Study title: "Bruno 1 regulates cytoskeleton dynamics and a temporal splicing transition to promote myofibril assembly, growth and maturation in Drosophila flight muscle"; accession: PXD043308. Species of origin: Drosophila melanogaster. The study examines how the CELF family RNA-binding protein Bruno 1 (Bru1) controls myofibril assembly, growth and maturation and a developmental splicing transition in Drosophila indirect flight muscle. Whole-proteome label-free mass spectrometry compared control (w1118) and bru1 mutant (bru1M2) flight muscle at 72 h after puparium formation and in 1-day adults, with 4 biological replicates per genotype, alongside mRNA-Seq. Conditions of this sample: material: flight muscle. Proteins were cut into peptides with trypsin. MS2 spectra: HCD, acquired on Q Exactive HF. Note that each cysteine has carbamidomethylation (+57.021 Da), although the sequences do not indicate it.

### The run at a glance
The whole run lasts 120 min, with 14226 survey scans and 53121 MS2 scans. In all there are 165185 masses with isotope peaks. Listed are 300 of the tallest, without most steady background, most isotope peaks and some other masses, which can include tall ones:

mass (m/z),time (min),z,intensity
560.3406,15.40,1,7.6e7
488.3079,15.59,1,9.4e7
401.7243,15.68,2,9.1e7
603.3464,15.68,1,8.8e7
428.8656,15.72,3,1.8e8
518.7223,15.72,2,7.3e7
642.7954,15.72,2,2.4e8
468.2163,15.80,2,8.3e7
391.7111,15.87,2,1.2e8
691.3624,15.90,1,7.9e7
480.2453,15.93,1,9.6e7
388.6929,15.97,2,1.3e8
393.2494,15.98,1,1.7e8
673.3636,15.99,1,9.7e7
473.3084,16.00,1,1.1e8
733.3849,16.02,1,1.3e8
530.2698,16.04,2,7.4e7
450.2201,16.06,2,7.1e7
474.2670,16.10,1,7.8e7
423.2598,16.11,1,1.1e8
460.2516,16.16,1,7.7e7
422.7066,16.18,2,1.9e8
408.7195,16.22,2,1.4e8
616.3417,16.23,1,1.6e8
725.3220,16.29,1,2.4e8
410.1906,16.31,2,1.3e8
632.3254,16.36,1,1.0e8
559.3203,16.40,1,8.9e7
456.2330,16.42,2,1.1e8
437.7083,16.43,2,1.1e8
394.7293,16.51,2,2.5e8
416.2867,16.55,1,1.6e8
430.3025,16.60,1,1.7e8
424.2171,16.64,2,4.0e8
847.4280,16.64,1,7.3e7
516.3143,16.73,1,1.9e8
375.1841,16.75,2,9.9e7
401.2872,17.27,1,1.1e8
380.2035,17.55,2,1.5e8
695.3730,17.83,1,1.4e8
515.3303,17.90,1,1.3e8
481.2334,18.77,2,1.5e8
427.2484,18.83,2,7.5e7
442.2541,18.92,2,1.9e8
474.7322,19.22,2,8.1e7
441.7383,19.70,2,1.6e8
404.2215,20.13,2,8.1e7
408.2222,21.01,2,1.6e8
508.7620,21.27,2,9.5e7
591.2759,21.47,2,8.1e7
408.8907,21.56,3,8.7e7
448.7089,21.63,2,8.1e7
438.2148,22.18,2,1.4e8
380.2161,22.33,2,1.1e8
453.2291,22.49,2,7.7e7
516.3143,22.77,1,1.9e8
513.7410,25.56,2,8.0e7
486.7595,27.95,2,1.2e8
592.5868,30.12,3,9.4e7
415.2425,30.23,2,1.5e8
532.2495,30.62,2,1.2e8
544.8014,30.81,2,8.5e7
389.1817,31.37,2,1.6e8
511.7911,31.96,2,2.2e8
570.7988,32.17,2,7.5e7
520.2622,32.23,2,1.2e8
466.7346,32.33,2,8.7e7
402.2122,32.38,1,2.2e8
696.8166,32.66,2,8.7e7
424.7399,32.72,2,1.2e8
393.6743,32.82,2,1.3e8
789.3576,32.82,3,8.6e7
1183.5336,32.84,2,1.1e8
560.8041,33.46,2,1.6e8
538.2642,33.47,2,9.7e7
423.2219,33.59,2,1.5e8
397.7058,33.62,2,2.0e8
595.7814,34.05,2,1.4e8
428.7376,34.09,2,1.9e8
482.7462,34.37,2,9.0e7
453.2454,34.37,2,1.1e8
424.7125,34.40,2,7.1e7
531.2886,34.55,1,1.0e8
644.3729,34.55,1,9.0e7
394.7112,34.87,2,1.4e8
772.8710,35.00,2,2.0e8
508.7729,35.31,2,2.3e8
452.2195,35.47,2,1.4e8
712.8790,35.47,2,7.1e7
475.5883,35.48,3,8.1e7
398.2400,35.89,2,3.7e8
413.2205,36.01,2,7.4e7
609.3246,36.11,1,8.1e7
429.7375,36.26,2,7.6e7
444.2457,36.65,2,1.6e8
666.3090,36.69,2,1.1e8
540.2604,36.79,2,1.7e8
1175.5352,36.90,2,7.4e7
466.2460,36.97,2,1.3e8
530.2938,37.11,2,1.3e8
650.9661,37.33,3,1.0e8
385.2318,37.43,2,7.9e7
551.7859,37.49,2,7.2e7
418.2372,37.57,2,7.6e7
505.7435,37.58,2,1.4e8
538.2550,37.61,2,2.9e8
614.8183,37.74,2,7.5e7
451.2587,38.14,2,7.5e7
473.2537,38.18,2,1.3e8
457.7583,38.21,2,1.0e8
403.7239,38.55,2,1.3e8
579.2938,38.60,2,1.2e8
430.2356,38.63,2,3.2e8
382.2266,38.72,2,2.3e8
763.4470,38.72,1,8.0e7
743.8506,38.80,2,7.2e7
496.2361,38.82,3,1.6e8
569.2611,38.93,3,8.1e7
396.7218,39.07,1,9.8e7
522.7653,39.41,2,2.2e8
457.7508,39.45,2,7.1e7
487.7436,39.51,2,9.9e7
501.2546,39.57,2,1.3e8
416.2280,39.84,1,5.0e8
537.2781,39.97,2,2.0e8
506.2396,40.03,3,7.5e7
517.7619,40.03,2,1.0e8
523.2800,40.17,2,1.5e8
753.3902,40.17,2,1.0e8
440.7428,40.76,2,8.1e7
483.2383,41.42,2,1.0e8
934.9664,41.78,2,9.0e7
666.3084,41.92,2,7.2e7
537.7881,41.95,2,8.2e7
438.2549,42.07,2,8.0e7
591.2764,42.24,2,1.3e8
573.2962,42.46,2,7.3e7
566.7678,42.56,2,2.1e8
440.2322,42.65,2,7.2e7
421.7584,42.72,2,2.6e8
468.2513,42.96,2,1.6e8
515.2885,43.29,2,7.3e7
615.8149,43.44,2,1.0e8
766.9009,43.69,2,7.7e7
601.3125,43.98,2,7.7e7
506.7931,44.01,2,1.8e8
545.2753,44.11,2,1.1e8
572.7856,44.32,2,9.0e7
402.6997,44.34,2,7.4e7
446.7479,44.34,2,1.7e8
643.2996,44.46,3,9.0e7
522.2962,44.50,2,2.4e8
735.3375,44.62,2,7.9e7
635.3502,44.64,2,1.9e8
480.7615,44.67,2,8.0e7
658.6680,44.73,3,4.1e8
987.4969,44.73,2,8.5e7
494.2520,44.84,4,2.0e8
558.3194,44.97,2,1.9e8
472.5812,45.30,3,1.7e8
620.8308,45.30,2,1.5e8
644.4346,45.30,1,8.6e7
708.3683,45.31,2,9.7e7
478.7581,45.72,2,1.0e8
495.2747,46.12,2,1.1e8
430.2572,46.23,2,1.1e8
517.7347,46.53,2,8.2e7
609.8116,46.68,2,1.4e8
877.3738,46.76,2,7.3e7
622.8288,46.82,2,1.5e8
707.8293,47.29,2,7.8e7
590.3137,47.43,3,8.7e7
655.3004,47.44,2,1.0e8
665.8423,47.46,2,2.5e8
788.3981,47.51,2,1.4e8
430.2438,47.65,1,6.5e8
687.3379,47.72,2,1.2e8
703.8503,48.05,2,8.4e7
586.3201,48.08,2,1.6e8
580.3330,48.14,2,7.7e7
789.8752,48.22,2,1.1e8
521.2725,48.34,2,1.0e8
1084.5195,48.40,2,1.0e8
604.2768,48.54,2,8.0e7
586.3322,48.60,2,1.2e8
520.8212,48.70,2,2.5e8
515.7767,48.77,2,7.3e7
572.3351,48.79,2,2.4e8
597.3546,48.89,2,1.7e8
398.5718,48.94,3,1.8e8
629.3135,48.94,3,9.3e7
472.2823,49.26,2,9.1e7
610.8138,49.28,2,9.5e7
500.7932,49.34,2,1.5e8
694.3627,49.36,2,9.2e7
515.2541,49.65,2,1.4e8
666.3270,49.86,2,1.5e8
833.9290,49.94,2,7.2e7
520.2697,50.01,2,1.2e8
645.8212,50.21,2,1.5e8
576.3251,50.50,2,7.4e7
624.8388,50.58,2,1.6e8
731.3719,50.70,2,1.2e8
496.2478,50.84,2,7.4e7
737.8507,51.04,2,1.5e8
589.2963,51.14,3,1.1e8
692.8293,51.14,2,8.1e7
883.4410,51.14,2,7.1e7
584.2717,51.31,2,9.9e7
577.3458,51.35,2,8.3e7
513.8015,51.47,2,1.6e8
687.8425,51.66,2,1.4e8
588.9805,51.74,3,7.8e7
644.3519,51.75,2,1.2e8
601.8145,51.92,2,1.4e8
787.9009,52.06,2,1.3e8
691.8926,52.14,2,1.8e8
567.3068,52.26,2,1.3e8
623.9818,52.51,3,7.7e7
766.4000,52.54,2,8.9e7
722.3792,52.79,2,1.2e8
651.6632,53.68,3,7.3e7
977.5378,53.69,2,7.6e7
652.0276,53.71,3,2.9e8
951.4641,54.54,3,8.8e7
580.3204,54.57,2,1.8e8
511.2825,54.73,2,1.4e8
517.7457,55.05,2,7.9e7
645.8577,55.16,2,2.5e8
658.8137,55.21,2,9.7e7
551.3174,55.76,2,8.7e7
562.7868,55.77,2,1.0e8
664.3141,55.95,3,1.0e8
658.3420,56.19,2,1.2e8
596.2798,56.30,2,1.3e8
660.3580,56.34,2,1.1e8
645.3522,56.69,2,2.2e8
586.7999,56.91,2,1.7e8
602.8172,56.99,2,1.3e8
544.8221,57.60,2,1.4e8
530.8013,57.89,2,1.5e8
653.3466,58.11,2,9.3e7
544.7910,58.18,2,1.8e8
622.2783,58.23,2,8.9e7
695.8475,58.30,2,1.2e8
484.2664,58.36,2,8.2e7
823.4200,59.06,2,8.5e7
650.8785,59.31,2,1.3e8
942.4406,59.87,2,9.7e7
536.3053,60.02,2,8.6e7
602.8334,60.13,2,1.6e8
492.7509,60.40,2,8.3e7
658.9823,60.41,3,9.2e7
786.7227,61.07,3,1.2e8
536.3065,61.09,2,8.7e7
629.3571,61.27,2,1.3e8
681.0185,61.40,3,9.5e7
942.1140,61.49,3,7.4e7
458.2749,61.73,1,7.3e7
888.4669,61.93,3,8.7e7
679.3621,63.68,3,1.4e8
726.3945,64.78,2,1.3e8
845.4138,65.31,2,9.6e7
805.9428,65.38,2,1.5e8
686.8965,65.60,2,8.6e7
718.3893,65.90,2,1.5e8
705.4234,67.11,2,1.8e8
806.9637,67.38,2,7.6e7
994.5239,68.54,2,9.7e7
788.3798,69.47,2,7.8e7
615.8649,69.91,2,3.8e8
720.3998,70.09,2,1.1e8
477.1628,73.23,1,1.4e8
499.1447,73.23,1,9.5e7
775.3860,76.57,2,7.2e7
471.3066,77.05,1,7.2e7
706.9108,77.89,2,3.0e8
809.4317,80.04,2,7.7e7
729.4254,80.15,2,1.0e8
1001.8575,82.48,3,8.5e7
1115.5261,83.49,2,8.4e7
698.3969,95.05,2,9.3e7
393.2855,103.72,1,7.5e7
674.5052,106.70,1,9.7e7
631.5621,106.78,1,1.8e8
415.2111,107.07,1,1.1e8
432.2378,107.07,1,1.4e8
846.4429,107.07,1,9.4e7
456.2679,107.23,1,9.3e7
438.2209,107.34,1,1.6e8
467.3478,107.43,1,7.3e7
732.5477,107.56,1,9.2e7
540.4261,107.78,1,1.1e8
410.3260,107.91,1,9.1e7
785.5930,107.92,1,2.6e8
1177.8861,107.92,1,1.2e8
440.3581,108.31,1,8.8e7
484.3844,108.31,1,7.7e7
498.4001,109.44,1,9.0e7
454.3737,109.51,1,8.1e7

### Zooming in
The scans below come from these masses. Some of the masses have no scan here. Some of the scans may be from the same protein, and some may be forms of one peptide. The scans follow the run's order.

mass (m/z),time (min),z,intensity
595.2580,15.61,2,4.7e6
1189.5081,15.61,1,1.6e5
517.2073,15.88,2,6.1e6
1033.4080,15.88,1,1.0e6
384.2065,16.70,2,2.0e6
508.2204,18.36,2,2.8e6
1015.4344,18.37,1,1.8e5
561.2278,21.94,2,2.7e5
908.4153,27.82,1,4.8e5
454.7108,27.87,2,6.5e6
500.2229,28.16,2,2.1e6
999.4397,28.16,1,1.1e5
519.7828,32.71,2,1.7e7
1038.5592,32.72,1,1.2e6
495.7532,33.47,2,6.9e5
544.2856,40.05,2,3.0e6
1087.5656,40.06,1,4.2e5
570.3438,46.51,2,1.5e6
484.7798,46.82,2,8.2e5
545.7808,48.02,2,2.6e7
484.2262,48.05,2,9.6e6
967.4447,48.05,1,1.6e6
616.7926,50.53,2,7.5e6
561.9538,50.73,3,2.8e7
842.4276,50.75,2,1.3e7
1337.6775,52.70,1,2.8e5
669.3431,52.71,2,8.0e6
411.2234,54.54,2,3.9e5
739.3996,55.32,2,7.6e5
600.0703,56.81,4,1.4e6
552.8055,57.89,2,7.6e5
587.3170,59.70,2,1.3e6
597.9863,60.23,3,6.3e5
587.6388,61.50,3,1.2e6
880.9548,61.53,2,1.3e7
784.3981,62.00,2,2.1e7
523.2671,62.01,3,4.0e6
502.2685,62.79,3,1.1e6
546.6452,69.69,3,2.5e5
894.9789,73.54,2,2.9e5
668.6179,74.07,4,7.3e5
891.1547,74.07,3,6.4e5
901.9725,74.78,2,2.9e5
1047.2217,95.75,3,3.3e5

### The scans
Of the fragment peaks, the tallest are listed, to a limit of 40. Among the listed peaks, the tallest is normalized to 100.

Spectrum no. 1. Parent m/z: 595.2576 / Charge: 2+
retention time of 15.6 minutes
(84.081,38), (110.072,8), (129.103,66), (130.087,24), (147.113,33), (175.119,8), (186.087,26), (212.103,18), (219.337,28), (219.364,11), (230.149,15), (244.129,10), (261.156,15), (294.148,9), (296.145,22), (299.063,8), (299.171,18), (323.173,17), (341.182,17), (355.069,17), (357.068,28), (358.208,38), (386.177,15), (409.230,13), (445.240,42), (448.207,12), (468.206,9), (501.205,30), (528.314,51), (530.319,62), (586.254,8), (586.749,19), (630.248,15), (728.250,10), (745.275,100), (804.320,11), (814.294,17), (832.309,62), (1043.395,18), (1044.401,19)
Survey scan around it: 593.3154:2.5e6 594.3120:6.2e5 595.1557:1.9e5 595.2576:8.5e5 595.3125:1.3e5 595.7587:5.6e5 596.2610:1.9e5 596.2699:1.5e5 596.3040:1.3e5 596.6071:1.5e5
Annotated peaks: y1 +K at 147.11, y2 +N at 261.16, y3 +P at 358.21, y4 +S at 445.24, b3 +RND at 386.18, b4 +D at 501.21, b5 +E at 630.25, b6 +D at 745.28, b7 +S at 832.31, b9 +PN at 1043.40, y1-H2O at 129.10, y1-NH3 at 130.09, y2-NH3 at 244.13, y3-NH3 at 341.18, b6-NH3 at 728.25, b7-H2O at 814.29, precursor-H2O++ at 586.25, precursor-NH3++ at 586.75, internal PN at 212.10, Imm-K-NH3 at 84.08, b9 M+1 at 1044.40
Assignment: RNDDEDSPNK
P(correct): 99%

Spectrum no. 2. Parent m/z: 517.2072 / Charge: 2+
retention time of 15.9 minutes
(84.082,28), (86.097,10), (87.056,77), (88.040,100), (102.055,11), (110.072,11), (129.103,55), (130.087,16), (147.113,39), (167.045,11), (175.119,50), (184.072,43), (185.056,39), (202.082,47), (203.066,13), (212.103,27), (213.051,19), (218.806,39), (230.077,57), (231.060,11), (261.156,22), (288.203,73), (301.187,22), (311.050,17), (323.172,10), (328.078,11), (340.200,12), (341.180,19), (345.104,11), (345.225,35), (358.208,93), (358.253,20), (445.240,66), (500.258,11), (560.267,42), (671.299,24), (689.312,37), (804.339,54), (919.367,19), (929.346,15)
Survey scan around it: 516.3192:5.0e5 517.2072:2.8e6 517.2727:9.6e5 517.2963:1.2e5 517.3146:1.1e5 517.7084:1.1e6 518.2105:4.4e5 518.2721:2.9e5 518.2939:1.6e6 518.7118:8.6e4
Relative to scan 1, the neutral mass is about 156.10 Da lighter. Recurring here: that scan's y1, y2, y3 and y4. Shifted by that mass: scan 1's b3 to 230.08 (b2 here), b4 to 345.10 (b3 here).
Annotated peaks: y1 +K at 147.11, y2 +N at 261.16, y3 +P at 358.21, y4 +S at 445.24, y5 +D at 560.27, y6 +E at 689.31, y7 +D at 804.34, y8 +D at 919.37, b2 +ND at 230.08, b3 +D at 345.10, y1-H2O at 129.10, y1-NH3 at 130.09, y3-H2O at 340.20, y3-NH3 at 341.18, y6-H2O at 671.30, b2-NH3 at 213.05, b3-NH3 at 328.08, a1 at 87.06, a2 at 202.08, internal DS-H2O at 185.06, internal DS at 203.07, internal PN at 212.10, internal DD at 231.06, Imm-K-NH3 at 84.08, Imm-D at 88.04, Imm-E at 102.06
Assignment: NDDEDSPNK
P(correct): 99%

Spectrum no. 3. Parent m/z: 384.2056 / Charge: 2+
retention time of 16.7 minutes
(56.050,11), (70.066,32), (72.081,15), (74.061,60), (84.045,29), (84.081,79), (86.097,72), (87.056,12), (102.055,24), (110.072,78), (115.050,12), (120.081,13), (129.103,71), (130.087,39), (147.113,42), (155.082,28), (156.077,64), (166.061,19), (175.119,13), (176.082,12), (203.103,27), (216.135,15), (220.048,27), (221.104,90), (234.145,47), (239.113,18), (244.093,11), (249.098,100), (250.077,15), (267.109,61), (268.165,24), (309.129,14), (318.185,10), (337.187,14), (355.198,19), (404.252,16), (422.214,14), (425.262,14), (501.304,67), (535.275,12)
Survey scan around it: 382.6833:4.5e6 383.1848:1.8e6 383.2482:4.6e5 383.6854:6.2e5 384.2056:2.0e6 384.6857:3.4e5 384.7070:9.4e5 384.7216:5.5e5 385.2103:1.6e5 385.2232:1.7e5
Annotated peaks: y1 +K at 147.11, y2 +S at 234.15, y4 +GL at 404.25, y5 +P at 501.30, b2 +EH at 267.11, y1-H2O at 129.10, y1-NH3 at 130.09, y2-H2O at 216.14, b2-H2O at 249.10, a1 at 102.06, a2 at 239.11, internal PG at 155.08, internal PGL at 268.17, internal PGLS at 355.20, Imm-P at 70.07, Imm-E-H2O at 84.05, Imm-K-NH3 at 84.08, Imm-L/I at 86.10, Imm-H at 110.07
Assignment: EHPGLSK
P(correct): 98%

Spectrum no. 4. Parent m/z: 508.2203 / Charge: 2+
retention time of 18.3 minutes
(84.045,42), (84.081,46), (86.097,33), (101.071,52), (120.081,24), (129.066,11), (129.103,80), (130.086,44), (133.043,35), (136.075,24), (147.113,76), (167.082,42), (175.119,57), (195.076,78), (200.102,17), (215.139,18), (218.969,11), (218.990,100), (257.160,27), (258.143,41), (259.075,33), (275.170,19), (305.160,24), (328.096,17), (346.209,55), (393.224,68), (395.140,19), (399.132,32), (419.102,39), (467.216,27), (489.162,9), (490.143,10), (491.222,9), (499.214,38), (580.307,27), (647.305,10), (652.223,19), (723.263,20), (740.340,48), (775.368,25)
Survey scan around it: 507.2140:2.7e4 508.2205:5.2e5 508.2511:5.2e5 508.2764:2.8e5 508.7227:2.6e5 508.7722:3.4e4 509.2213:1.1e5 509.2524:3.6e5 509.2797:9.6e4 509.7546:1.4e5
Annotated peaks: y1 +K at 147.11, y2 +Q at 275.17, y3 +A at 346.21, y5 +AY at 580.31, y6 +C at 740.34, y1-H2O at 129.10, y1-NH3 at 130.09, y2-H2O at 257.16, y2-NH3 at 258.14, b2-NH3 at 259.08, b3-NH3 at 419.10, b4-H2O at 489.16, b4-NH3 at 490.14, b5-H2O at 652.22, b6-H2O at 723.26, a1 at 101.07, precursor-H2O++ at 499.21, internal CAY at 395.14, Imm-Q-NH3 at 84.05, Imm-K-NH3 at 84.08, Imm-C(cam) at 133.04, Imm-Y at 136.08
Assignment: QM(+15.99)CAYAQK
P(correct): 99%

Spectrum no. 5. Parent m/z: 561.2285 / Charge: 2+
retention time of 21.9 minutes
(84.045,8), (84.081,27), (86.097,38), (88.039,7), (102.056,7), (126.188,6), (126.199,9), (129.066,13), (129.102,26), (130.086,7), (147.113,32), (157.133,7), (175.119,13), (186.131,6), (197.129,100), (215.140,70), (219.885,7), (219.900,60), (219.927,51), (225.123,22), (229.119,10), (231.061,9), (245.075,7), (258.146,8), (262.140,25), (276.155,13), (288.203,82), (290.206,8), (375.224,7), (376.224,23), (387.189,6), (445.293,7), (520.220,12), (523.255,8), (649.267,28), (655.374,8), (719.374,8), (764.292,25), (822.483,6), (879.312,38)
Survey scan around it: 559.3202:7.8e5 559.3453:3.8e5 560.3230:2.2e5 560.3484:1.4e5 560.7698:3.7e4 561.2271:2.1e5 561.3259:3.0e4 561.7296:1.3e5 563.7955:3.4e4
Annotated peaks: y1 +K at 147.11, y2 +E at 276.16, y4 +DE at 520.22, y5 +E at 649.27, y6 +D at 764.29, y7 +D at 879.31, y1-H2O at 129.10, y1-NH3 at 130.09, y2-H2O at 258.15, y3-H2O at 387.19, b2-H2O at 225.12, a1 at 102.06, a2 at 215.14, Imm-E-H2O at 84.05, Imm-K-NH3 at 84.08, Imm-L/I at 86.10, Imm-D at 88.04
Assignment: EIDDEDEEK
P(correct): 99%

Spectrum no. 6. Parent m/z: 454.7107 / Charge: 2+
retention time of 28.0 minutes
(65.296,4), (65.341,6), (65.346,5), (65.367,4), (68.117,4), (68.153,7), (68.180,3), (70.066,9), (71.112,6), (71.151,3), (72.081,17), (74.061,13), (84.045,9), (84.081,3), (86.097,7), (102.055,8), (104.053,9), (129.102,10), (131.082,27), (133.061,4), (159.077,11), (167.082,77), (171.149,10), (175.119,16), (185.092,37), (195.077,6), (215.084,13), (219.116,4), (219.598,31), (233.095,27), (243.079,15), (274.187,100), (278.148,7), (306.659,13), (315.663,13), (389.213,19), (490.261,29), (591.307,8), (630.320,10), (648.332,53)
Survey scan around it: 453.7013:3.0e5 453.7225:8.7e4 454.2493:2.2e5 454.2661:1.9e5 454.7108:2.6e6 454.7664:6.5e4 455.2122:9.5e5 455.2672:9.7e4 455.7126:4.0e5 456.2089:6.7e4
Annotated peaks: y1 +R at 175.12, y2 +V at 274.19, y3 +D at 389.21, y4 +T at 490.26, y5 +T at 591.31, y6 +G at 648.33, y6-H2O at 630.32, y6-H2O++ at 315.66, b2-H2O at 243.08, a1 at 102.06, a2 at 233.10, internal GT-CO at 131.08, internal GT at 159.08, Imm-V at 72.08, Imm-T at 74.06, Imm-E-H2O at 84.05, Imm-M at 104.05
Assignment: EMGTTDVR
P(correct): 99%

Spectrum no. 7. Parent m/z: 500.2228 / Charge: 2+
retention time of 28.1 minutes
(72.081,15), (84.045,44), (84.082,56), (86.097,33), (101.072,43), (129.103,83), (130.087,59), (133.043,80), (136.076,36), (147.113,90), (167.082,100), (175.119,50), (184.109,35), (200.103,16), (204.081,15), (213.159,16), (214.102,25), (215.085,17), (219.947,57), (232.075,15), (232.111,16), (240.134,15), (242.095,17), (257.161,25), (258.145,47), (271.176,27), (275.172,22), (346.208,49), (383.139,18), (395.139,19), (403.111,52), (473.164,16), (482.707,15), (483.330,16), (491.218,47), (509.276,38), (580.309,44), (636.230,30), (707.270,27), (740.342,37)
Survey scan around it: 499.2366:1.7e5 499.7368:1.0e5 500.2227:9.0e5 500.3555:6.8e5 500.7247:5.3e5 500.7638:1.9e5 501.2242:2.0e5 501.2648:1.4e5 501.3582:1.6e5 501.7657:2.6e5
Compared with scan 4, the neutral mass is about 16.00 Da lighter. Shared peaks include that scan's y1, y2, y3, y5 and y6.
Annotated peaks: y1 +K at 147.11, y2 +Q at 275.17, y3 +A at 346.21, y4 +Y at 509.28, y5 +A at 580.31, y6 +C at 740.34, y1-H2O at 129.10, y1-NH3 at 130.09, y2-H2O at 257.16, y2-NH3 at 258.15, b2-H2O at 242.10, b3-NH3 at 403.11, b4-H2O at 473.16, b5-H2O at 636.23, b6-H2O at 707.27, a1 at 101.07, a2 at 232.11, precursor-H2O++ at 491.22, internal AQ at 200.10, internal CA-CO at 204.08, internal CA at 232.08, internal CAY at 395.14, Imm-Q-NH3 at 84.05, Imm-K-NH3 at 84.08, Imm-C(cam) at 133.04, Imm-Y at 136.08
Assignment: QMCAYAQK
P(correct): 99%

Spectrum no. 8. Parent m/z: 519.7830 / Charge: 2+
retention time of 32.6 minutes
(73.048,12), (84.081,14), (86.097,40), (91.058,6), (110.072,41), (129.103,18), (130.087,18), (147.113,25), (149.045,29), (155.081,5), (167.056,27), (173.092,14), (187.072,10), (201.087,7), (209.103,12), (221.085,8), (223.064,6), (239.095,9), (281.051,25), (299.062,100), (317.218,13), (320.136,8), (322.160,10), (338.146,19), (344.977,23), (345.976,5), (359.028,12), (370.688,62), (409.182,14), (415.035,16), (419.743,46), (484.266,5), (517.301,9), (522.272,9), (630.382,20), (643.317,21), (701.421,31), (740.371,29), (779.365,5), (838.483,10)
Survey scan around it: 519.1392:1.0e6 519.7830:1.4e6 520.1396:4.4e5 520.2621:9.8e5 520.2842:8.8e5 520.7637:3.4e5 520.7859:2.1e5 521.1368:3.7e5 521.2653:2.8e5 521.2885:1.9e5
Annotated peaks: y1 +K at 147.11, y3 +GL at 317.22, y5 +AE at 517.30, y6 +L at 630.38, y7 +A at 701.42, y8 +H at 838.48, y8++ at 419.74, y9++ +E at 484.27, b2 +AE at 201.09, b3 +H at 338.15, b4 +A at 409.18, b5 +L at 522.27, b8 +AEG at 779.37, y1-H2O at 129.10, y1-NH3 at 130.09, b3-H2O at 320.14, a2 at 173.09, internal EG at 187.07, internal HA at 209.10, Imm-K-NH3 at 84.08, Imm-L/I at 86.10, Imm-H at 110.07
Assignment: AEHALAEGLK
P(correct): 99%

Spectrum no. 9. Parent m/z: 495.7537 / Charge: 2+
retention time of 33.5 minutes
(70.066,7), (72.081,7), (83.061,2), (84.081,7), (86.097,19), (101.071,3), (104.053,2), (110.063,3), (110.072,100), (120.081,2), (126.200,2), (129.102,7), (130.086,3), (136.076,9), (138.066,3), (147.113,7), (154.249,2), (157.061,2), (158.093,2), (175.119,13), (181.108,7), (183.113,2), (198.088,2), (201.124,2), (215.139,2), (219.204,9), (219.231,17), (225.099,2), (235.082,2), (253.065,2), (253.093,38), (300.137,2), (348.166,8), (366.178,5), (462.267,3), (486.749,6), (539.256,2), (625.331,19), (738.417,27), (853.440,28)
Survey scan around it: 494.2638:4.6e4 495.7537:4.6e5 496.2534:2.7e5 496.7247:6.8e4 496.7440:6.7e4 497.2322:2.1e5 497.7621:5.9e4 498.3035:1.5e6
Annotated peaks: y1 +R at 175.12, y4 +TVS at 462.27, y5 +Y at 625.33, y6 +I at 738.42, y7 +D at 853.44, b2 +HD at 253.09, b3 +I at 366.18, y1-NH3 at 158.09, b2-H2O at 235.08, b3-H2O at 348.17, a2 at 225.10, precursor-H2O++ at 486.75, internal TV-H2O at 183.11, internal TV at 201.12, Imm-V at 72.08, Imm-L/I at 86.10, Imm-H at 110.07, Imm-Y at 136.08
Assignment: HDIYTVSR
P(correct): 99%

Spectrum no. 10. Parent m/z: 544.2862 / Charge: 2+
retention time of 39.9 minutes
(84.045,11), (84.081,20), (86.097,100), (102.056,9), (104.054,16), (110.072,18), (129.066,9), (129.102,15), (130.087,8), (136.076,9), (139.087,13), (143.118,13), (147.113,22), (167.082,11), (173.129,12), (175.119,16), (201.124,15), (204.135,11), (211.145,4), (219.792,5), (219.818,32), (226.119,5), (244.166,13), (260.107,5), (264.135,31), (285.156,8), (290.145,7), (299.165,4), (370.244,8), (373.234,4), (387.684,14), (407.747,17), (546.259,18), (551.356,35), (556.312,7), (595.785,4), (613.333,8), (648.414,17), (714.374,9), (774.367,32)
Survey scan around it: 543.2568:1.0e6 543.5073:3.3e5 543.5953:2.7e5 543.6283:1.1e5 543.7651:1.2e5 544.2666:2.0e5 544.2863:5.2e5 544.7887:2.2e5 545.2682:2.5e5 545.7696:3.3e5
Annotated peaks: y1 +K at 147.11, y2 +G at 204.14, y7 at 774.37, y7++ at 387.68, b2 +IS at 201.12, y1-H2O at 129.10, y1-NH3 at 130.09, a2 at 173.13, Imm-E-H2O at 84.05, Imm-K-NH3 at 84.08, Imm-L/I at 86.10, Imm-E at 102.06
Assignment: ISLPQSEEGK
P(correct): 85%
Alternatives: GAMLTGPPGTGK picked at isotope +1 [5%]
Another sequence also explains some of the peaks.

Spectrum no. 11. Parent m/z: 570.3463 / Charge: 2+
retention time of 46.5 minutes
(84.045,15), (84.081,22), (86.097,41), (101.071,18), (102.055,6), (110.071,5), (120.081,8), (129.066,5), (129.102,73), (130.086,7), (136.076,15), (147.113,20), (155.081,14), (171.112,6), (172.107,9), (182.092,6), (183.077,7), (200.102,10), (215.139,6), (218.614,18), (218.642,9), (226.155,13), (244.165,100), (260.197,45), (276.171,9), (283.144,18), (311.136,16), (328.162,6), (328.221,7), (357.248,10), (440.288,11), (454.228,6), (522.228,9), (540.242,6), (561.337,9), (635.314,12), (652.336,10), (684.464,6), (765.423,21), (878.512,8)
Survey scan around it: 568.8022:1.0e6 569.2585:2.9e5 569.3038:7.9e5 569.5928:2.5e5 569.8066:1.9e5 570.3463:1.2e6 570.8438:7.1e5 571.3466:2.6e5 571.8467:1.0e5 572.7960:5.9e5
Annotated peaks: y1 +K at 147.11, y2 +P at 244.17, y3 +I at 357.25, y6 +TLL at 684.46, b2 +QA at 200.10, b3 +Q at 328.16, y1-H2O at 129.10, y1-NH3 at 130.09, y2-H2O at 226.16, b2-H2O at 182.09, b2-NH3 at 183.08, b3-NH3 at 311.14, b5-NH3 at 540.24, b6-H2O at 652.34, b7-H2O at 765.42, b8-H2O at 878.51, a1 at 101.07, a2 at 172.11, precursor-H2O++ at 561.34, internal TL at 215.14, internal TLL at 328.22, Imm-Q-NH3 at 84.05, Imm-K-NH3 at 84.08, Imm-L/I at 86.10
Assignment: QAQQTLLIPK
P(correct): 90%

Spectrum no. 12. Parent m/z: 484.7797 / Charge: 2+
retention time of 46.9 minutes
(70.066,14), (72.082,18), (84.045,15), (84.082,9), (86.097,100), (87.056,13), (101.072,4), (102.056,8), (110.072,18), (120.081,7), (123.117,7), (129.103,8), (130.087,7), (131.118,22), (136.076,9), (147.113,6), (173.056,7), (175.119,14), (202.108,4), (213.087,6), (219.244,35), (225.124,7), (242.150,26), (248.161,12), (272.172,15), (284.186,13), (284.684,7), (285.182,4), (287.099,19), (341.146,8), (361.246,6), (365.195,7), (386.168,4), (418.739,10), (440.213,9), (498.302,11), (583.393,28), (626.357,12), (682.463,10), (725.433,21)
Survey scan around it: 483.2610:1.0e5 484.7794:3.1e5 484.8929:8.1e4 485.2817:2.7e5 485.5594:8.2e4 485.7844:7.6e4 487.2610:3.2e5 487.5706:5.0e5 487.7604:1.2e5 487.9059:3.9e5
Annotated peaks: y1 +R at 175.12, y5 at 583.39, y6 +V at 682.46, b2 +DG at 173.06, b3 +N at 287.10, b4 +V at 386.17, Imm-P at 70.07, Imm-V at 72.08, Imm-L/I at 86.10, Imm-N at 87.06
Assignment: DGNVVPLVR
P(correct): 95%

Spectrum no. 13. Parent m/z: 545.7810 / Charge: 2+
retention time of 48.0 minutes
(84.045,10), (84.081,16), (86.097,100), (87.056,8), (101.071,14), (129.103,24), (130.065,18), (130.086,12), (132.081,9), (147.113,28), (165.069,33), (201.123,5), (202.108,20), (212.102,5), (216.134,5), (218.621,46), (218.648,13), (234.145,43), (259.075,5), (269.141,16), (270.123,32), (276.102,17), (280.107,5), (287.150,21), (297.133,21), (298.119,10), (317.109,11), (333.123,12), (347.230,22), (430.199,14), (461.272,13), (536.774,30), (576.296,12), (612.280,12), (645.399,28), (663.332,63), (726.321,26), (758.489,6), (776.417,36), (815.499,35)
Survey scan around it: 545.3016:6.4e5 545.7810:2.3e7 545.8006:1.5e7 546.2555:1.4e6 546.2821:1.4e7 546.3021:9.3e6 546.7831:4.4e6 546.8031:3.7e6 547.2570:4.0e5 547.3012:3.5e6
Annotated peaks: y1 +K at 147.11, y2 +S at 234.15, y3 +I at 347.23, y4 +N at 461.27, y5 +D at 576.30, y6 +S at 663.33, y7 +L at 776.42, y1-H2O at 129.10, y1-NH3 at 130.09, y2-H2O at 216.13, b2-H2O at 297.13, b2-NH3 at 298.12, b5-H2O at 612.28, b6-H2O at 726.32, a1 at 101.07, a2 at 287.15, precursor-H2O++ at 536.77, internal LS at 201.12, internal SDN at 317.11, Imm-Q-NH3 at 84.05, Imm-K-NH3 at 84.08, Imm-L/I at 86.10, Imm-N at 87.06
Assignment: QWLSDNISK
P(correct): 99%

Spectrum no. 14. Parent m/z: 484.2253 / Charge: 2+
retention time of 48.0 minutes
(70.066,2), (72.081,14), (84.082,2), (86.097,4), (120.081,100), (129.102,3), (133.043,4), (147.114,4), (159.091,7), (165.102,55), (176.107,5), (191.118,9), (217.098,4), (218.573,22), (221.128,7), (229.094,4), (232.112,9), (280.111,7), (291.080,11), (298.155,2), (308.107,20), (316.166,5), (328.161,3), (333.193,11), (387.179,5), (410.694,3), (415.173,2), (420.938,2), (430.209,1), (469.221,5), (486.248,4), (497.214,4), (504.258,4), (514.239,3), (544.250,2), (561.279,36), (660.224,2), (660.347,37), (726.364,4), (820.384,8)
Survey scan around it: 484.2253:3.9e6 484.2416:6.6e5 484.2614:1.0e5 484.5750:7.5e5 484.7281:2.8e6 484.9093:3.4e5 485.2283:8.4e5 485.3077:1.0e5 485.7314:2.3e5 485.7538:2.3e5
Annotated peaks: y1 +K at 147.11, y2 +W at 333.19, y4 +GN at 504.26, y5 +G at 561.28, y6 +V at 660.35, y7 +C at 820.38, y7++ at 410.69, b2 +FC at 308.11, y1-H2O at 129.10, y2-NH3 at 316.17, y3-NH3 at 430.21, y4-H2O at 486.25, y5-NH3 at 544.25, a2 at 280.11, internal GGN at 229.09, internal VGGN at 328.16, internal GGNW at 415.17, Imm-V at 72.08, Imm-K-NH3 at 84.08, Imm-F at 120.08, Imm-C(cam) at 133.04, Imm-W at 159.09
Assignment: FCVGGNWK
P(correct): 99%

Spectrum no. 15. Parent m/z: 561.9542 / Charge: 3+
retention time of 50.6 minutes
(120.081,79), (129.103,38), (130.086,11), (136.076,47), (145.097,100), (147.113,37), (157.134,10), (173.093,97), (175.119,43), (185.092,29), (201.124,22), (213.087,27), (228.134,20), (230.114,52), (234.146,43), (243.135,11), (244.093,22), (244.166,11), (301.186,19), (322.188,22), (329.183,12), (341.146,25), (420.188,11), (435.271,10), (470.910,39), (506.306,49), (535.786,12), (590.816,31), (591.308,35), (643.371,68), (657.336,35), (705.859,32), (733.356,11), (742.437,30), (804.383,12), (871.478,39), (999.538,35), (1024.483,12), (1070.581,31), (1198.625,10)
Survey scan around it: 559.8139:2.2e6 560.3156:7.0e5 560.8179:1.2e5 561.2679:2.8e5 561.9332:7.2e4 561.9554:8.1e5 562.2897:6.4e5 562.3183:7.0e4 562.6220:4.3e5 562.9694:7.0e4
Annotated peaks: y1 +R at 175.12, y3 +FL at 435.27, y4 +A at 506.31, y5 +H at 643.37, y5++ at 322.19, y6 +V at 742.44, y7 +E at 871.48, y8 +Q at 999.54, y9 +A at 1070.58, y9++ at 535.79, y10 +Q at 1198.63, y11++ +D at 657.34, y12++ +P at 705.86, y12+++ at 470.91, b2 +TA at 173.09, y10-H2O++ at 590.82, y10-NH3++ at 591.31, a2 at 145.10, internal PD-CO at 185.09, internal PD at 213.09, internal DQ at 244.09, internal PDQ at 341.15, Imm-F at 120.08
Assignment: TATPDQAQEVHAFLR
P(correct): 99%

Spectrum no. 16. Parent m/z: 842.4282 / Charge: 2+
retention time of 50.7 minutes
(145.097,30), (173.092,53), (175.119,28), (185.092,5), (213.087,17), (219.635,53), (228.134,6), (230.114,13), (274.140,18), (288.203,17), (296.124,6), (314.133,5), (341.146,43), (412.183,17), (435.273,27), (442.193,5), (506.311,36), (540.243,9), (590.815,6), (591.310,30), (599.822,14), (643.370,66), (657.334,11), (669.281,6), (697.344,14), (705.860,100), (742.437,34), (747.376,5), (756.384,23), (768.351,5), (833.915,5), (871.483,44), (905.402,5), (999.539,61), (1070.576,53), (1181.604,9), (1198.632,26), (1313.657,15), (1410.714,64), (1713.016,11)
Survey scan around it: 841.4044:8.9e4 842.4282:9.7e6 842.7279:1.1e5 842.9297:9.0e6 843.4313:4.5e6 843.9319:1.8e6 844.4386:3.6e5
The same neutral mass as scan 15, in a different charge state and at about the same time. Recurring here: that scan's y5, y6, y7, y8, y9, y10, y11++ and y12++.
Annotated peaks: y1 +R at 175.12, y2 +L at 288.20, y3 +F at 435.27, y4 +A at 506.31, y5 +H at 643.37, y6 +V at 742.44, y7 +E at 871.48, y8 +Q at 999.54, y9 +A at 1070.58, y10 +Q at 1198.63, y10++ at 599.82, y11 +D at 1313.66, y11++ at 657.33, y12 +P at 1410.71, y12++ at 705.86, y13++ +T at 756.38, b2 +TA at 173.09, b3 +T at 274.14, y10-NH3 at 1181.60, y10-H2O++ at 590.82, y10-NH3++ at 591.31, y12-NH3++ at 697.34, y13-H2O++ at 747.38, a2 at 145.10, precursor-NH3++ at 833.92, internal PD-CO at 185.09, internal PD at 213.09, internal TPD-H2O at 296.12, internal TPD at 314.13, internal PDQ at 341.15, internal PDQA at 412.18, internal TPDQ at 442.19, internal PDQAQ at 540.24, internal PDQAQE at 669.28
Assignment: TATPDQAQEVHAFLR
P(correct): 99%

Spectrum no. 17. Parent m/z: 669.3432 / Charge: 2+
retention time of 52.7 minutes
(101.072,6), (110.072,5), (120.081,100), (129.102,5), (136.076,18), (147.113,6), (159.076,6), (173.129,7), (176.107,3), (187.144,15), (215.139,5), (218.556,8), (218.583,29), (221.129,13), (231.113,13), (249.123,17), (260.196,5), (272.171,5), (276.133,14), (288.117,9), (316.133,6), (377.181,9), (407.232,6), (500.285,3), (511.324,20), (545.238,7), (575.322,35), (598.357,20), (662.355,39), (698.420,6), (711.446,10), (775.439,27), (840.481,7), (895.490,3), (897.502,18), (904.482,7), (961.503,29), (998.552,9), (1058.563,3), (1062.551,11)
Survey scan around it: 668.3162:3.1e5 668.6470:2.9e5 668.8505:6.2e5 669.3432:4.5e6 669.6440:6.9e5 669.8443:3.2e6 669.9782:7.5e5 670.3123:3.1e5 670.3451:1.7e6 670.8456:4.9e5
Annotated peaks: y1 +K at 147.11, y2 +L at 260.20, y3 +M(+15.99) at 407.23, y5 +PA at 575.32, y6 +S at 662.36, y7 +I at 775.44, y8 +E at 904.48, y9 +G at 961.50, y10 +T at 1062.55, b3 +GAF at 276.13, b4 +T at 377.18, y1-H2O at 129.10, y5-CH4SO at 511.32, y6-CH4SO at 598.36, y8-CH4SO at 840.48, y9-CH4SO at 897.50, y10-CH4SO at 998.55, b6-H2O at 545.24, a2 at 101.07, internal TG at 159.08, internal FT-CO at 221.13, internal FT-H2O at 231.11, internal FT at 249.12, internal TGE at 288.12, internal PAM(+15.99) at 316.13, Imm-F at 120.08
Assignment: GAFTGEISPAM(+15.99)LK
P(correct): 99%

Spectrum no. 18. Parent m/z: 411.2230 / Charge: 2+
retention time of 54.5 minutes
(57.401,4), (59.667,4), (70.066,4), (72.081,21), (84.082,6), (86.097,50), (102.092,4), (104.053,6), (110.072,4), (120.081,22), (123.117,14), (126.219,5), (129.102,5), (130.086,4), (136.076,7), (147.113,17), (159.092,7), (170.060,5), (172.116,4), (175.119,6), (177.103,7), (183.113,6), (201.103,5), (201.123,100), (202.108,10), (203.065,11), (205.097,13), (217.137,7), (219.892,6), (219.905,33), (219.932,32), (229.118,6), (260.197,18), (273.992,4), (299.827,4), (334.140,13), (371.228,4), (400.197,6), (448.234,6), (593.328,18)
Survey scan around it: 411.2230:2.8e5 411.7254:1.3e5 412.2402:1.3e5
Annotated peaks: y1 +K at 147.11, y2 +L at 260.20, y5 +GFE at 593.33, b2 +DL at 229.12, y1-H2O at 129.10, y1-NH3 at 130.09, y3-H2O at 371.23, a2 at 201.12, internal GF-CO at 177.10, internal GF at 205.10, internal GFE at 334.14, Imm-K-NH3 at 84.08, Imm-L/I at 86.10, Imm-F at 120.08
Assignment: DLGFELK
P(correct): 85%

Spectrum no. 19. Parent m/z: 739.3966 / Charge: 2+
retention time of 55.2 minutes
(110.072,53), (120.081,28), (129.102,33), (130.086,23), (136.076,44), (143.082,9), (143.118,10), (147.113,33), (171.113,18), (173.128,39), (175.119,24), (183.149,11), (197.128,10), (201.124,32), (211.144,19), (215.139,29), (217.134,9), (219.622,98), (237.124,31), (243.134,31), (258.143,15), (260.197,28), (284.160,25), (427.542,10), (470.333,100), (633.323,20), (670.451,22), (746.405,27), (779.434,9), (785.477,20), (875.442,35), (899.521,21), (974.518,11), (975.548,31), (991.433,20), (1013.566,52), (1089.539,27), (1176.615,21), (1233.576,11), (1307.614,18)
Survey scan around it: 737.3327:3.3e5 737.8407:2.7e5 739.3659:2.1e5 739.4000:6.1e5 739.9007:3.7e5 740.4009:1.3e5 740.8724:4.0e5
Annotated peaks: y1 +K at 147.11, y2 +I at 260.20, y4 +PI at 470.33, y6 +SL at 670.45, y7 +D at 785.48, y8 +N at 899.52, y9 +N at 1013.57, b2 +IS at 201.12, y1-H2O at 129.10, y1-NH3 at 130.09, b3-H2O at 284.16, b9-NH3 at 991.43, a2 at 173.13, internal LP-CO at 183.15, internal LP at 211.14, Imm-Y at 136.08
Assignment: ISTYNNDSLPIIK
P(correct): 99%

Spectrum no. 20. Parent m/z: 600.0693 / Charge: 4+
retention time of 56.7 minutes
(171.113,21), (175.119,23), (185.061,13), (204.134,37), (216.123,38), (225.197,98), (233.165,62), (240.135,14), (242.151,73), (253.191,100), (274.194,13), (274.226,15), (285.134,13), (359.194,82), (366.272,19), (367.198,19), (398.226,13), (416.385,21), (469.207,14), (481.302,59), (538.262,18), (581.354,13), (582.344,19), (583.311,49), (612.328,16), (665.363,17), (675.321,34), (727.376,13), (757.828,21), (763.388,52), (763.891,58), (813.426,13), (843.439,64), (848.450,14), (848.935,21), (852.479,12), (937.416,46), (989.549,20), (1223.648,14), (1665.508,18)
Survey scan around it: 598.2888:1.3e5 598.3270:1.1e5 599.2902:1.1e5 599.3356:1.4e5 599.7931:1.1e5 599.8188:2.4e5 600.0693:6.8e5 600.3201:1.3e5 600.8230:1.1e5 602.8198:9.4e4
Annotated peaks: none made
Assignment: none found

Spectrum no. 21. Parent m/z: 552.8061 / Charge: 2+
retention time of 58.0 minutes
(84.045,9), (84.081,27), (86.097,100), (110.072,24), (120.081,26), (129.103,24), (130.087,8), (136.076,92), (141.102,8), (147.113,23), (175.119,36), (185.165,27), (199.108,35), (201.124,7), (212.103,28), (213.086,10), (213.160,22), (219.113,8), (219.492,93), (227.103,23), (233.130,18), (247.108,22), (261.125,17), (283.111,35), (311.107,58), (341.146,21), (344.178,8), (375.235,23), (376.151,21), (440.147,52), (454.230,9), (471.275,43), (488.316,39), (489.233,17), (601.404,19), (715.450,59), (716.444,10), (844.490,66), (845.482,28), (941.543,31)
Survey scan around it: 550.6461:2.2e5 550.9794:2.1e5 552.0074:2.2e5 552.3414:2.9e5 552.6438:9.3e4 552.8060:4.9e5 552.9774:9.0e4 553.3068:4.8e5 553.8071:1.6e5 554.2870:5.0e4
Annotated peaks: y1 +R at 175.12, y3 +SL at 375.24, y4 +L at 488.32, y5 +L at 601.40, y6 +N at 715.45, y7 +E at 844.49, y8 +P at 941.54, y8++ at 471.28, b2 +YP at 261.13, a2 at 233.13, internal PE-CO at 199.11, internal LS at 201.12, internal PE at 227.10, internal PEN at 341.15, internal PENL at 454.23, Imm-E-H2O at 84.05, Imm-L/I at 86.10, Imm-Y at 136.08
Assignment: YPENLLSLR
P(correct): 99%

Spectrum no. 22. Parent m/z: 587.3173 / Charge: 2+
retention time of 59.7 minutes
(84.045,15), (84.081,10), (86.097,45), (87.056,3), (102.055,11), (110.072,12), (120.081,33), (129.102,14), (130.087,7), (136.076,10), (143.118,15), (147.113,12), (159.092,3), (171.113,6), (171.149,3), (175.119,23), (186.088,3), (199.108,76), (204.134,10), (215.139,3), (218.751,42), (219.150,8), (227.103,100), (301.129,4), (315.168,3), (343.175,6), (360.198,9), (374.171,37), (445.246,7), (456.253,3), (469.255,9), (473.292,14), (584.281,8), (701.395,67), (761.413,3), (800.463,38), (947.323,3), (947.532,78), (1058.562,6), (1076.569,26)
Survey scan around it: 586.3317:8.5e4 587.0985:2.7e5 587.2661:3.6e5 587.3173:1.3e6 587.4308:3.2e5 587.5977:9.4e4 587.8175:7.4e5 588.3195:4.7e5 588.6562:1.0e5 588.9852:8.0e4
Annotated peaks: y1 +R at 175.12, y3 +NA at 360.20, y6 +DII at 701.40, y7 +V at 800.46, y8 +F at 947.53, y9 +E at 1076.57, b2 +PE at 227.10, b3 +F at 374.17, y3-NH3 at 343.18, y4-NH3 at 456.25, y9-H2O at 1058.56, a2 at 199.11, internal NA at 186.09, Imm-E-H2O at 84.05, Imm-L/I at 86.10, Imm-N at 87.06, Imm-E at 102.06, Imm-F at 120.08
Assignment: PEFVDIINAR
P(correct): 99%

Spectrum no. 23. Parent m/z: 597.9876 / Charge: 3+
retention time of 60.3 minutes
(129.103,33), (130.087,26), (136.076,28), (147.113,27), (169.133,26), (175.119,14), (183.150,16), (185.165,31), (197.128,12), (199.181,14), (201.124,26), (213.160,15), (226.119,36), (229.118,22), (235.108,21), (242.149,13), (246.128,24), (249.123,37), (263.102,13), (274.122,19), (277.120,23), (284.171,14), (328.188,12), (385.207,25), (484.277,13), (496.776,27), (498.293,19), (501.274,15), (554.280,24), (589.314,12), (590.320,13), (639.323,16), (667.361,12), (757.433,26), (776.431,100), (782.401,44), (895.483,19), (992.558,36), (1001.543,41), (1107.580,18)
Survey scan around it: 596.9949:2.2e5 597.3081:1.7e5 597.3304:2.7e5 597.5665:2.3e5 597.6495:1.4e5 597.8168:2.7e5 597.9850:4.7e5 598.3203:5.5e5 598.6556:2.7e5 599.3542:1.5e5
Annotated peaks: y1 +K at 147.11, y2 +H at 284.17, y6 at 782.40, y7 +L at 895.48, y8 +P at 992.56, y8++ at 496.78, y9 +D at 1107.58, y1-H2O at 129.10, y1-NH3 at 130.09, b5-H2O at 554.28, b6-H2O at 667.36
Assignment: QAVCLIDPLEQQLHK
P(correct): 90%

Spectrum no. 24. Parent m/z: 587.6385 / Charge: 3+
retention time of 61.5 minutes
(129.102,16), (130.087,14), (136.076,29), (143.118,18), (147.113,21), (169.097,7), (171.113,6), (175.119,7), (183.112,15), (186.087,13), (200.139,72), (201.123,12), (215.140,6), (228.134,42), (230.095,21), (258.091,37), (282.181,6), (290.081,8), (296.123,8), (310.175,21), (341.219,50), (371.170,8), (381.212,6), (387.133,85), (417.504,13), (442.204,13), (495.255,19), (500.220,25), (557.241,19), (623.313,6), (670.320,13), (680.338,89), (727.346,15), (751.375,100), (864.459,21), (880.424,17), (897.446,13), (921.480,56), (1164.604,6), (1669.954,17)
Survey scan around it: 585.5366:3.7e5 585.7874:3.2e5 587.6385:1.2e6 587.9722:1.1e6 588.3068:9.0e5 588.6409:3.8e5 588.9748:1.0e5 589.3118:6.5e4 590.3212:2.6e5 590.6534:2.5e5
Annotated peaks: y1 +K at 147.11, y2 +Y at 310.18, y3 +A at 381.21, y4 +N at 495.26, y5 +Q at 623.31, y6 +G at 680.34, y7 +A at 751.38, y8 +L at 864.46, y9 +G at 921.48, b2 +NL at 228.13, b3 +L at 341.22, b6 +PCE at 727.35, b8 +LG at 897.45, y1-H2O at 129.10, y1-NH3 at 130.09, b8-NH3 at 880.42, a2 at 200.14, internal LG-CO at 143.12, internal LG at 171.11, internal GQ at 186.09, internal PC-CO at 230.10, internal PC at 258.09, internal CE at 290.08, internal PCE at 387.13, internal LPCE at 500.22, internal PCELG at 557.24, internal PCELGL at 670.32, Imm-Y at 136.08
Assignment: NLLPCELGLAGQNAYK
P(correct): 99%

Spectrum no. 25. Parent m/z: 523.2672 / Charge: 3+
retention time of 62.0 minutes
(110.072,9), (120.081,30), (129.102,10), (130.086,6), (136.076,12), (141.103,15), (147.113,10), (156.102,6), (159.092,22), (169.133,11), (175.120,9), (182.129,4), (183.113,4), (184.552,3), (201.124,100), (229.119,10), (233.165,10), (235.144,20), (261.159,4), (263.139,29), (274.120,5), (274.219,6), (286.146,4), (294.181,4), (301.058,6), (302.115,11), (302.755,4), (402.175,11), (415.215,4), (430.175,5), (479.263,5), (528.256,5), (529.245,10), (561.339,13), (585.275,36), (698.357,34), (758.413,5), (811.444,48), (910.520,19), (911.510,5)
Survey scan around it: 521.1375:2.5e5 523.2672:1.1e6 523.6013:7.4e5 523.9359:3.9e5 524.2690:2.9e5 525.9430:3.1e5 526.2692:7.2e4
Annotated peaks: y1 +R at 175.12, y4 +HSE at 528.26, y5 +G at 585.28, y6 +L at 698.36, y7 +I at 811.44, y8 +V at 910.52, b2 +DI at 229.12, a2 at 201.12, internal DW-CO at 274.12, internal DW at 302.12, internal GADW at 430.18, Imm-H at 110.07, Imm-W at 159.09
Assignment: DIGADWVILGHSER
P(correct): 99%

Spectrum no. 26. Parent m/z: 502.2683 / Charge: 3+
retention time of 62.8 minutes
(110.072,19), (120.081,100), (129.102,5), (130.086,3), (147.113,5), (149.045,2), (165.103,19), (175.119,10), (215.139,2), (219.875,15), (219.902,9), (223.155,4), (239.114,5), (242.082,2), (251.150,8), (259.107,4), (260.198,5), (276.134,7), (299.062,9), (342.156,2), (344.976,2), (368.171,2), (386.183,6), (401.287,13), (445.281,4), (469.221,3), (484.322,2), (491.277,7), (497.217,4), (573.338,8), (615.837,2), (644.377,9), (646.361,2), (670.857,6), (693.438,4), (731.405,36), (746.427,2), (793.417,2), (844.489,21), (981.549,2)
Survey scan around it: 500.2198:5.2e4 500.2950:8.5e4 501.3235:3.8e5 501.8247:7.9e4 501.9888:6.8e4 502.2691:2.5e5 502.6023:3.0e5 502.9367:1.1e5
Annotated peaks: y1 +R at 175.12, y3 +LL at 401.29, y5 +GD at 573.34, y6 +A at 644.38, y7 +S at 731.41, y8 +L at 844.49, y9 +H at 981.55, y9++ at 491.28, b2 +FQ at 276.13, y12-NH3++ at 670.86, b2-NH3 at 259.11, internal HL-CO at 223.16, internal TH at 239.11, internal HL at 251.15, internal FTH-H2O at 368.17, internal FTH at 386.18, Imm-H at 110.07, Imm-F at 120.08
Assignment: FQFTHLSAGDLLR
P(correct): 99%

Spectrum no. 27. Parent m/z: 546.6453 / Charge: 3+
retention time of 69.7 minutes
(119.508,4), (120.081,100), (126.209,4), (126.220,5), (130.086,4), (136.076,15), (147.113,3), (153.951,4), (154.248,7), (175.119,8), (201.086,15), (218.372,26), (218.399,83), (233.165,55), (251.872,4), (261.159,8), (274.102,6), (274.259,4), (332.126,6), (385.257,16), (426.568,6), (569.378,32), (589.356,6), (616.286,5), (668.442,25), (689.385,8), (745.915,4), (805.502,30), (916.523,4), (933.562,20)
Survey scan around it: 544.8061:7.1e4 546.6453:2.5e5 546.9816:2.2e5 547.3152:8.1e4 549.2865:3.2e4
Annotated peaks: y1 +R at 175.12, y3 +PL at 385.26, y5 +AL at 569.38, y6 +V at 668.44, y7 +H at 805.50, y8 +Q at 933.56, y10++ +MI at 589.36, y12++ +AE at 689.39, y13++ +L at 745.92, b2 +FL at 261.16, y8-NH3 at 916.52, a2 at 233.17, internal AE at 201.09, internal AEM at 332.13, Imm-F at 120.08
Assignment: FLAEMIQHVALPLR
P(correct): 99%

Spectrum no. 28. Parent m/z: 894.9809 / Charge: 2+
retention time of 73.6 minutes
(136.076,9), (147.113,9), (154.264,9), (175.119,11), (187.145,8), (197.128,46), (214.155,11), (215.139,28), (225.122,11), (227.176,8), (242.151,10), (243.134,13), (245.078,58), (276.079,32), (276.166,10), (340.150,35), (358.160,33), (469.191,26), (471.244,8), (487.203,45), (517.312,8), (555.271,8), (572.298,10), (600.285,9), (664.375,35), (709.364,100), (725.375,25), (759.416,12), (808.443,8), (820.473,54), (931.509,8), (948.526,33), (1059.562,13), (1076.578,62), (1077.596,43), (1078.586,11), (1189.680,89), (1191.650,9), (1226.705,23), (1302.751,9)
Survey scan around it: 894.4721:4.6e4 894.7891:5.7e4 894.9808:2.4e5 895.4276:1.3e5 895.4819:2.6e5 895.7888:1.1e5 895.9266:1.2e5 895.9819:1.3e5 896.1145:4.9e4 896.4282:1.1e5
Annotated peaks: y1 +R at 175.12, y2 +T at 276.17, y4 +QI at 517.31, y5 +F at 664.38, y7 +GV at 820.47, y8 +Q at 948.53, y9 +Q at 1076.58, y10 +I at 1189.68, y11 +I at 1302.75, b2 +EL at 243.13, b3 +D at 358.16, b4 +E at 487.20, b5 +I at 600.29, y8-NH3 at 931.51, y9-NH3 at 1059.56, b2-H2O at 225.12, b3-H2O at 340.15, b4-H2O at 469.19, a2 at 215.14, internal IQ-CO at 214.16, internal II at 227.18, internal IQ at 242.15, internal DE at 245.08, internal LDEI at 471.24
Assignment: ELDEIIQQGVFQITR
P(correct): 99%

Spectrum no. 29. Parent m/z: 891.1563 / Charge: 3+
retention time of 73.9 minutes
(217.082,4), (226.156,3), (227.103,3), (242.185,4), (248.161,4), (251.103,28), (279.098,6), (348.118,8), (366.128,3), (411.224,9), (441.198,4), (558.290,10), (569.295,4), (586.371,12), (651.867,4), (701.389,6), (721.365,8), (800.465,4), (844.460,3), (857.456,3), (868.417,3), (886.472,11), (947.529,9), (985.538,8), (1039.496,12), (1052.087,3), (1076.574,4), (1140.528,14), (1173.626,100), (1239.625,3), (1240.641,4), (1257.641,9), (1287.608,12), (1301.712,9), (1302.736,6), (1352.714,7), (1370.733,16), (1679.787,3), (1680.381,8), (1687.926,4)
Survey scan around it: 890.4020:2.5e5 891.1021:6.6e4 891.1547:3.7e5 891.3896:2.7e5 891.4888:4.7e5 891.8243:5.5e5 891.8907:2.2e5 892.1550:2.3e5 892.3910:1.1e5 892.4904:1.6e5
Relative to scan 22, the neutral mass is about 1497.83 Da heavier. Recurring here: scan 22's y6, y7, y8 and y9.
Annotated peaks: y5 at 586.37, y6 +D at 701.39, y7 +V at 800.47, y8 +F at 947.53, y9 +E at 1076.57, y10 +P at 1173.63, y11 +K at 1301.71, y20++ at 1052.09, b2 +KP at 226.16, b5 +DID at 569.30, b8 +GFL at 886.47, b9 +V at 985.54, b13 at 1257.64, b14 +L at 1370.73, b13-H2O at 1239.63, b14-H2O at 1352.71, internal PE at 227.10, internal LK at 242.19, internal PDID at 441.20
Assignment: KPDIDGFLVGGASLKPEFVDIINAR
P(correct): 99%
Another precursor seems to contribute: DYSEFTGNFYFYTK, charge 2, m/z 891.39; its peaks: y2 at 248.16, b2 at 279.10, b3 at 366.13, y3 at 411.22, y4 at 558.29, y8 at 1039.50, y10 at 1287.61

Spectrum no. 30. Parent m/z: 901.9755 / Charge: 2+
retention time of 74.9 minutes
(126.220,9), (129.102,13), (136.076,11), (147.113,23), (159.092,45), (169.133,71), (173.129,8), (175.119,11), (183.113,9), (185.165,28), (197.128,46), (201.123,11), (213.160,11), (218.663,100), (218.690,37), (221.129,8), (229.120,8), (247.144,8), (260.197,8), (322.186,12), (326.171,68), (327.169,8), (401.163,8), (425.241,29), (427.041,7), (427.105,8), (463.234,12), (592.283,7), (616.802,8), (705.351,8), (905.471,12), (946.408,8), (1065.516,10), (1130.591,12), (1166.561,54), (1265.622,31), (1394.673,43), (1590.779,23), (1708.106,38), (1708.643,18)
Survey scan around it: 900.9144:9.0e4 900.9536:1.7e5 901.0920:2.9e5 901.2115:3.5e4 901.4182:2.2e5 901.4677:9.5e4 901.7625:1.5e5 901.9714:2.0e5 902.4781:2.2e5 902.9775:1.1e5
Annotated peaks: y1 +K at 147.11, y4 +NAM at 463.23, y5 +E at 592.28, y6 +L at 705.35, y8 +SL at 905.47, y9 +C at 1065.52, y10 +T at 1166.56, y11 +V at 1265.62, y12 +E at 1394.67, y14 +PV at 1590.78, b2 +IV at 213.16, y1-H2O at 129.10, a2 at 185.17, internal PVE at 326.17, internal VPVE at 425.24
Assignment: IVPVEVTCSLLENAMK
P(correct): 99%

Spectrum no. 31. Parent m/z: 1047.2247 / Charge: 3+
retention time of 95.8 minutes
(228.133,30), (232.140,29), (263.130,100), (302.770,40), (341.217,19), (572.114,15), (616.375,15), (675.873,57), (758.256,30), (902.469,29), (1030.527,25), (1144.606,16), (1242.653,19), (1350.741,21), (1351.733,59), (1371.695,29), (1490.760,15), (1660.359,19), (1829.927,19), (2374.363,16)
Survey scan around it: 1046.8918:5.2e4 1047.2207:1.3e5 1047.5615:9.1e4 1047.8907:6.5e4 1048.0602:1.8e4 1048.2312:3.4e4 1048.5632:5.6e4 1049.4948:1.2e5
Annotated peaks: y2 +GR at 232.14, y8 at 902.47, y9 +Q at 1030.53, y12 +NNL at 1371.70, b2 +IN at 228.13, b3 +L at 341.22, b11 at 1242.65
Assignment: INLFEILGDQVPSEVINNLQSQVDQIGR picked at isotope +1
P(correct): 90%

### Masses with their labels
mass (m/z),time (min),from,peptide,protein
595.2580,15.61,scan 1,RNDDEDSPNK,RpL31
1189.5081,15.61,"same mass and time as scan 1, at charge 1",RNDDEDSPNK,RpL31
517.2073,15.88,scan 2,NDDEDSPNK,RpL31
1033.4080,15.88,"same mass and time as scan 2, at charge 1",NDDEDSPNK,RpL31
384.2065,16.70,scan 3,EHPGLSK,LD21269p (Q9VSI1)
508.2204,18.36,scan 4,QM(+15.99)CAYAQK,Tpi
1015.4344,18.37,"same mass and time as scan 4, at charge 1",QM(+15.99)CAYAQK,Tpi
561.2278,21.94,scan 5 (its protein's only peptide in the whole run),EIDDEDEEK,snRNP-U1-70K (rests on one peptide)
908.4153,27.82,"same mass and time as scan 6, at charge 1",EMGTTDVR,RpL31
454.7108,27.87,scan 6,EMGTTDVR,RpL31
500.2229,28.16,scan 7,QMCAYAQK,Tpi
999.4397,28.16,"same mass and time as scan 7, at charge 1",QMCAYAQK,Tpi
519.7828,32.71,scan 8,AEHALAEGLK,Tpi
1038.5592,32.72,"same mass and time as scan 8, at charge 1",AEHALAEGLK,Tpi
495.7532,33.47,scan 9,HDIYTVSR,Suv3
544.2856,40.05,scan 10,ISLPQSEEGK,LD21269p (Q9VSI1)
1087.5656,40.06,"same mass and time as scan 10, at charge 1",ISLPQSEEGK,LD21269p (Q9VSI1)
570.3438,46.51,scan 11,QAQQTLLIPK,"Uncharacterized protein, isoform A (Q9VKQ2)"
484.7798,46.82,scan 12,DGNVVPLVR,LD21269p (Q9VSI1)
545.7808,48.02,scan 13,QWLSDNISK,Tpi
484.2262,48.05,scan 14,FCVGGNWK,Tpi
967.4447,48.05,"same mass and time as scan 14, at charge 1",FCVGGNWK,Tpi
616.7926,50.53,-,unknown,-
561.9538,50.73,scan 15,TATPDQAQEVHAFLR,Tpi
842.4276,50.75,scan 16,TATPDQAQEVHAFLR,Tpi
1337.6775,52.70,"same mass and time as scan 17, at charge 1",GAFTGEISPAM(+15.99)LK,Tpi
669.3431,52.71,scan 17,GAFTGEISPAM(+15.99)LK,Tpi
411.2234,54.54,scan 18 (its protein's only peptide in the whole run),DLGFELK,"Persulfide dioxygenase ETHE1, mitochondrial (Q86PD3) (rests on one peptide)"
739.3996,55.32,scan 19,ISTYNNDSLPIIK,Cmpk
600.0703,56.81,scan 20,unknown,-
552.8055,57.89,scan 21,YPENLLSLR,Tina-1
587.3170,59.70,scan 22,PEFVDIINAR,Tpi
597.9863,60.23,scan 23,QAVCLIDPLEQQLHK,LD21269p (Q9VSI1)
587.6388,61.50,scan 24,NLLPCELGLAGQNAYK,Tpi
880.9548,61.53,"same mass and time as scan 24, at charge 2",NLLPCELGLAGQNAYK,Tpi
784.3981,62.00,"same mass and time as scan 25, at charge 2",DIGADWVILGHSER,Tpi
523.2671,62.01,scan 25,DIGADWVILGHSER,Tpi
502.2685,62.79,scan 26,FQFTHLSAGDLLR,Cmpk
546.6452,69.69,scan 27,FLAEMIQHVALPLR,Suv3
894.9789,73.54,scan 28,ELDEIIQQGVFQITR,Suv3
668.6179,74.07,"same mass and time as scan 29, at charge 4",KPDIDGFLVGGASLKPEFVDIINAR,Tpi
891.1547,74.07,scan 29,KPDIDGFLVGGASLKPEFVDIINAR,Tpi
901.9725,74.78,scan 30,IVPVEVTCSLLENAMK,Cmpk
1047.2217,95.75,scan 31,INLFEILGDQVPSEVINNLQSQVDQIGR picked at isotope +1,"Uncharacterized protein, isoform A (Q9VKQ2)"

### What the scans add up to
- Scans 1, 2 and 6: 3 peptides of Large ribosomal subunit protein eL31 (RpL31, Q9V597). These scans cover residues 53-60 and 89-98 of its 124 residues.
- Scans 3, 10, 12 and 23: 4 peptides of LD21269p (Dmel\CG7182, Q9VSI1). These scans cover residues 341-347, 393-407, 445-454 and 501-509 of its 513 residues.
- Scans 4, 7, 8, 13, 14, 15, 16, 17, 22, 24, 25 and 29: 10 peptides of Triosephosphate isomerase (Tpi, P29613). These scans cover residues 5-12, 52-67, 71-97, 112-121, 145-152, 174-197 and 222-246 of its 247 residues.
- Scans 9, 27 and 28: 3 peptides of ATP-dependent RNA helicase SUV3 homolog, mitochondrial (Suv3, Q9VN03). These scans cover residues 363-370, 544-557 and 649-663 of its 763 residues.
- Scans 11 and 31: 2 peptides of Uncharacterized protein, isoform A (Dmel\CG17127, Q9VKQ2). These scans cover residues 36-45 and 70-97 of its 98 residues.
- Scans 19, 26 and 30: 3 peptides of adenylate kinase (Cmpk, Q8IGD0). These scans cover residues 138-150, 173-188 and 259-271 of its 304 residues.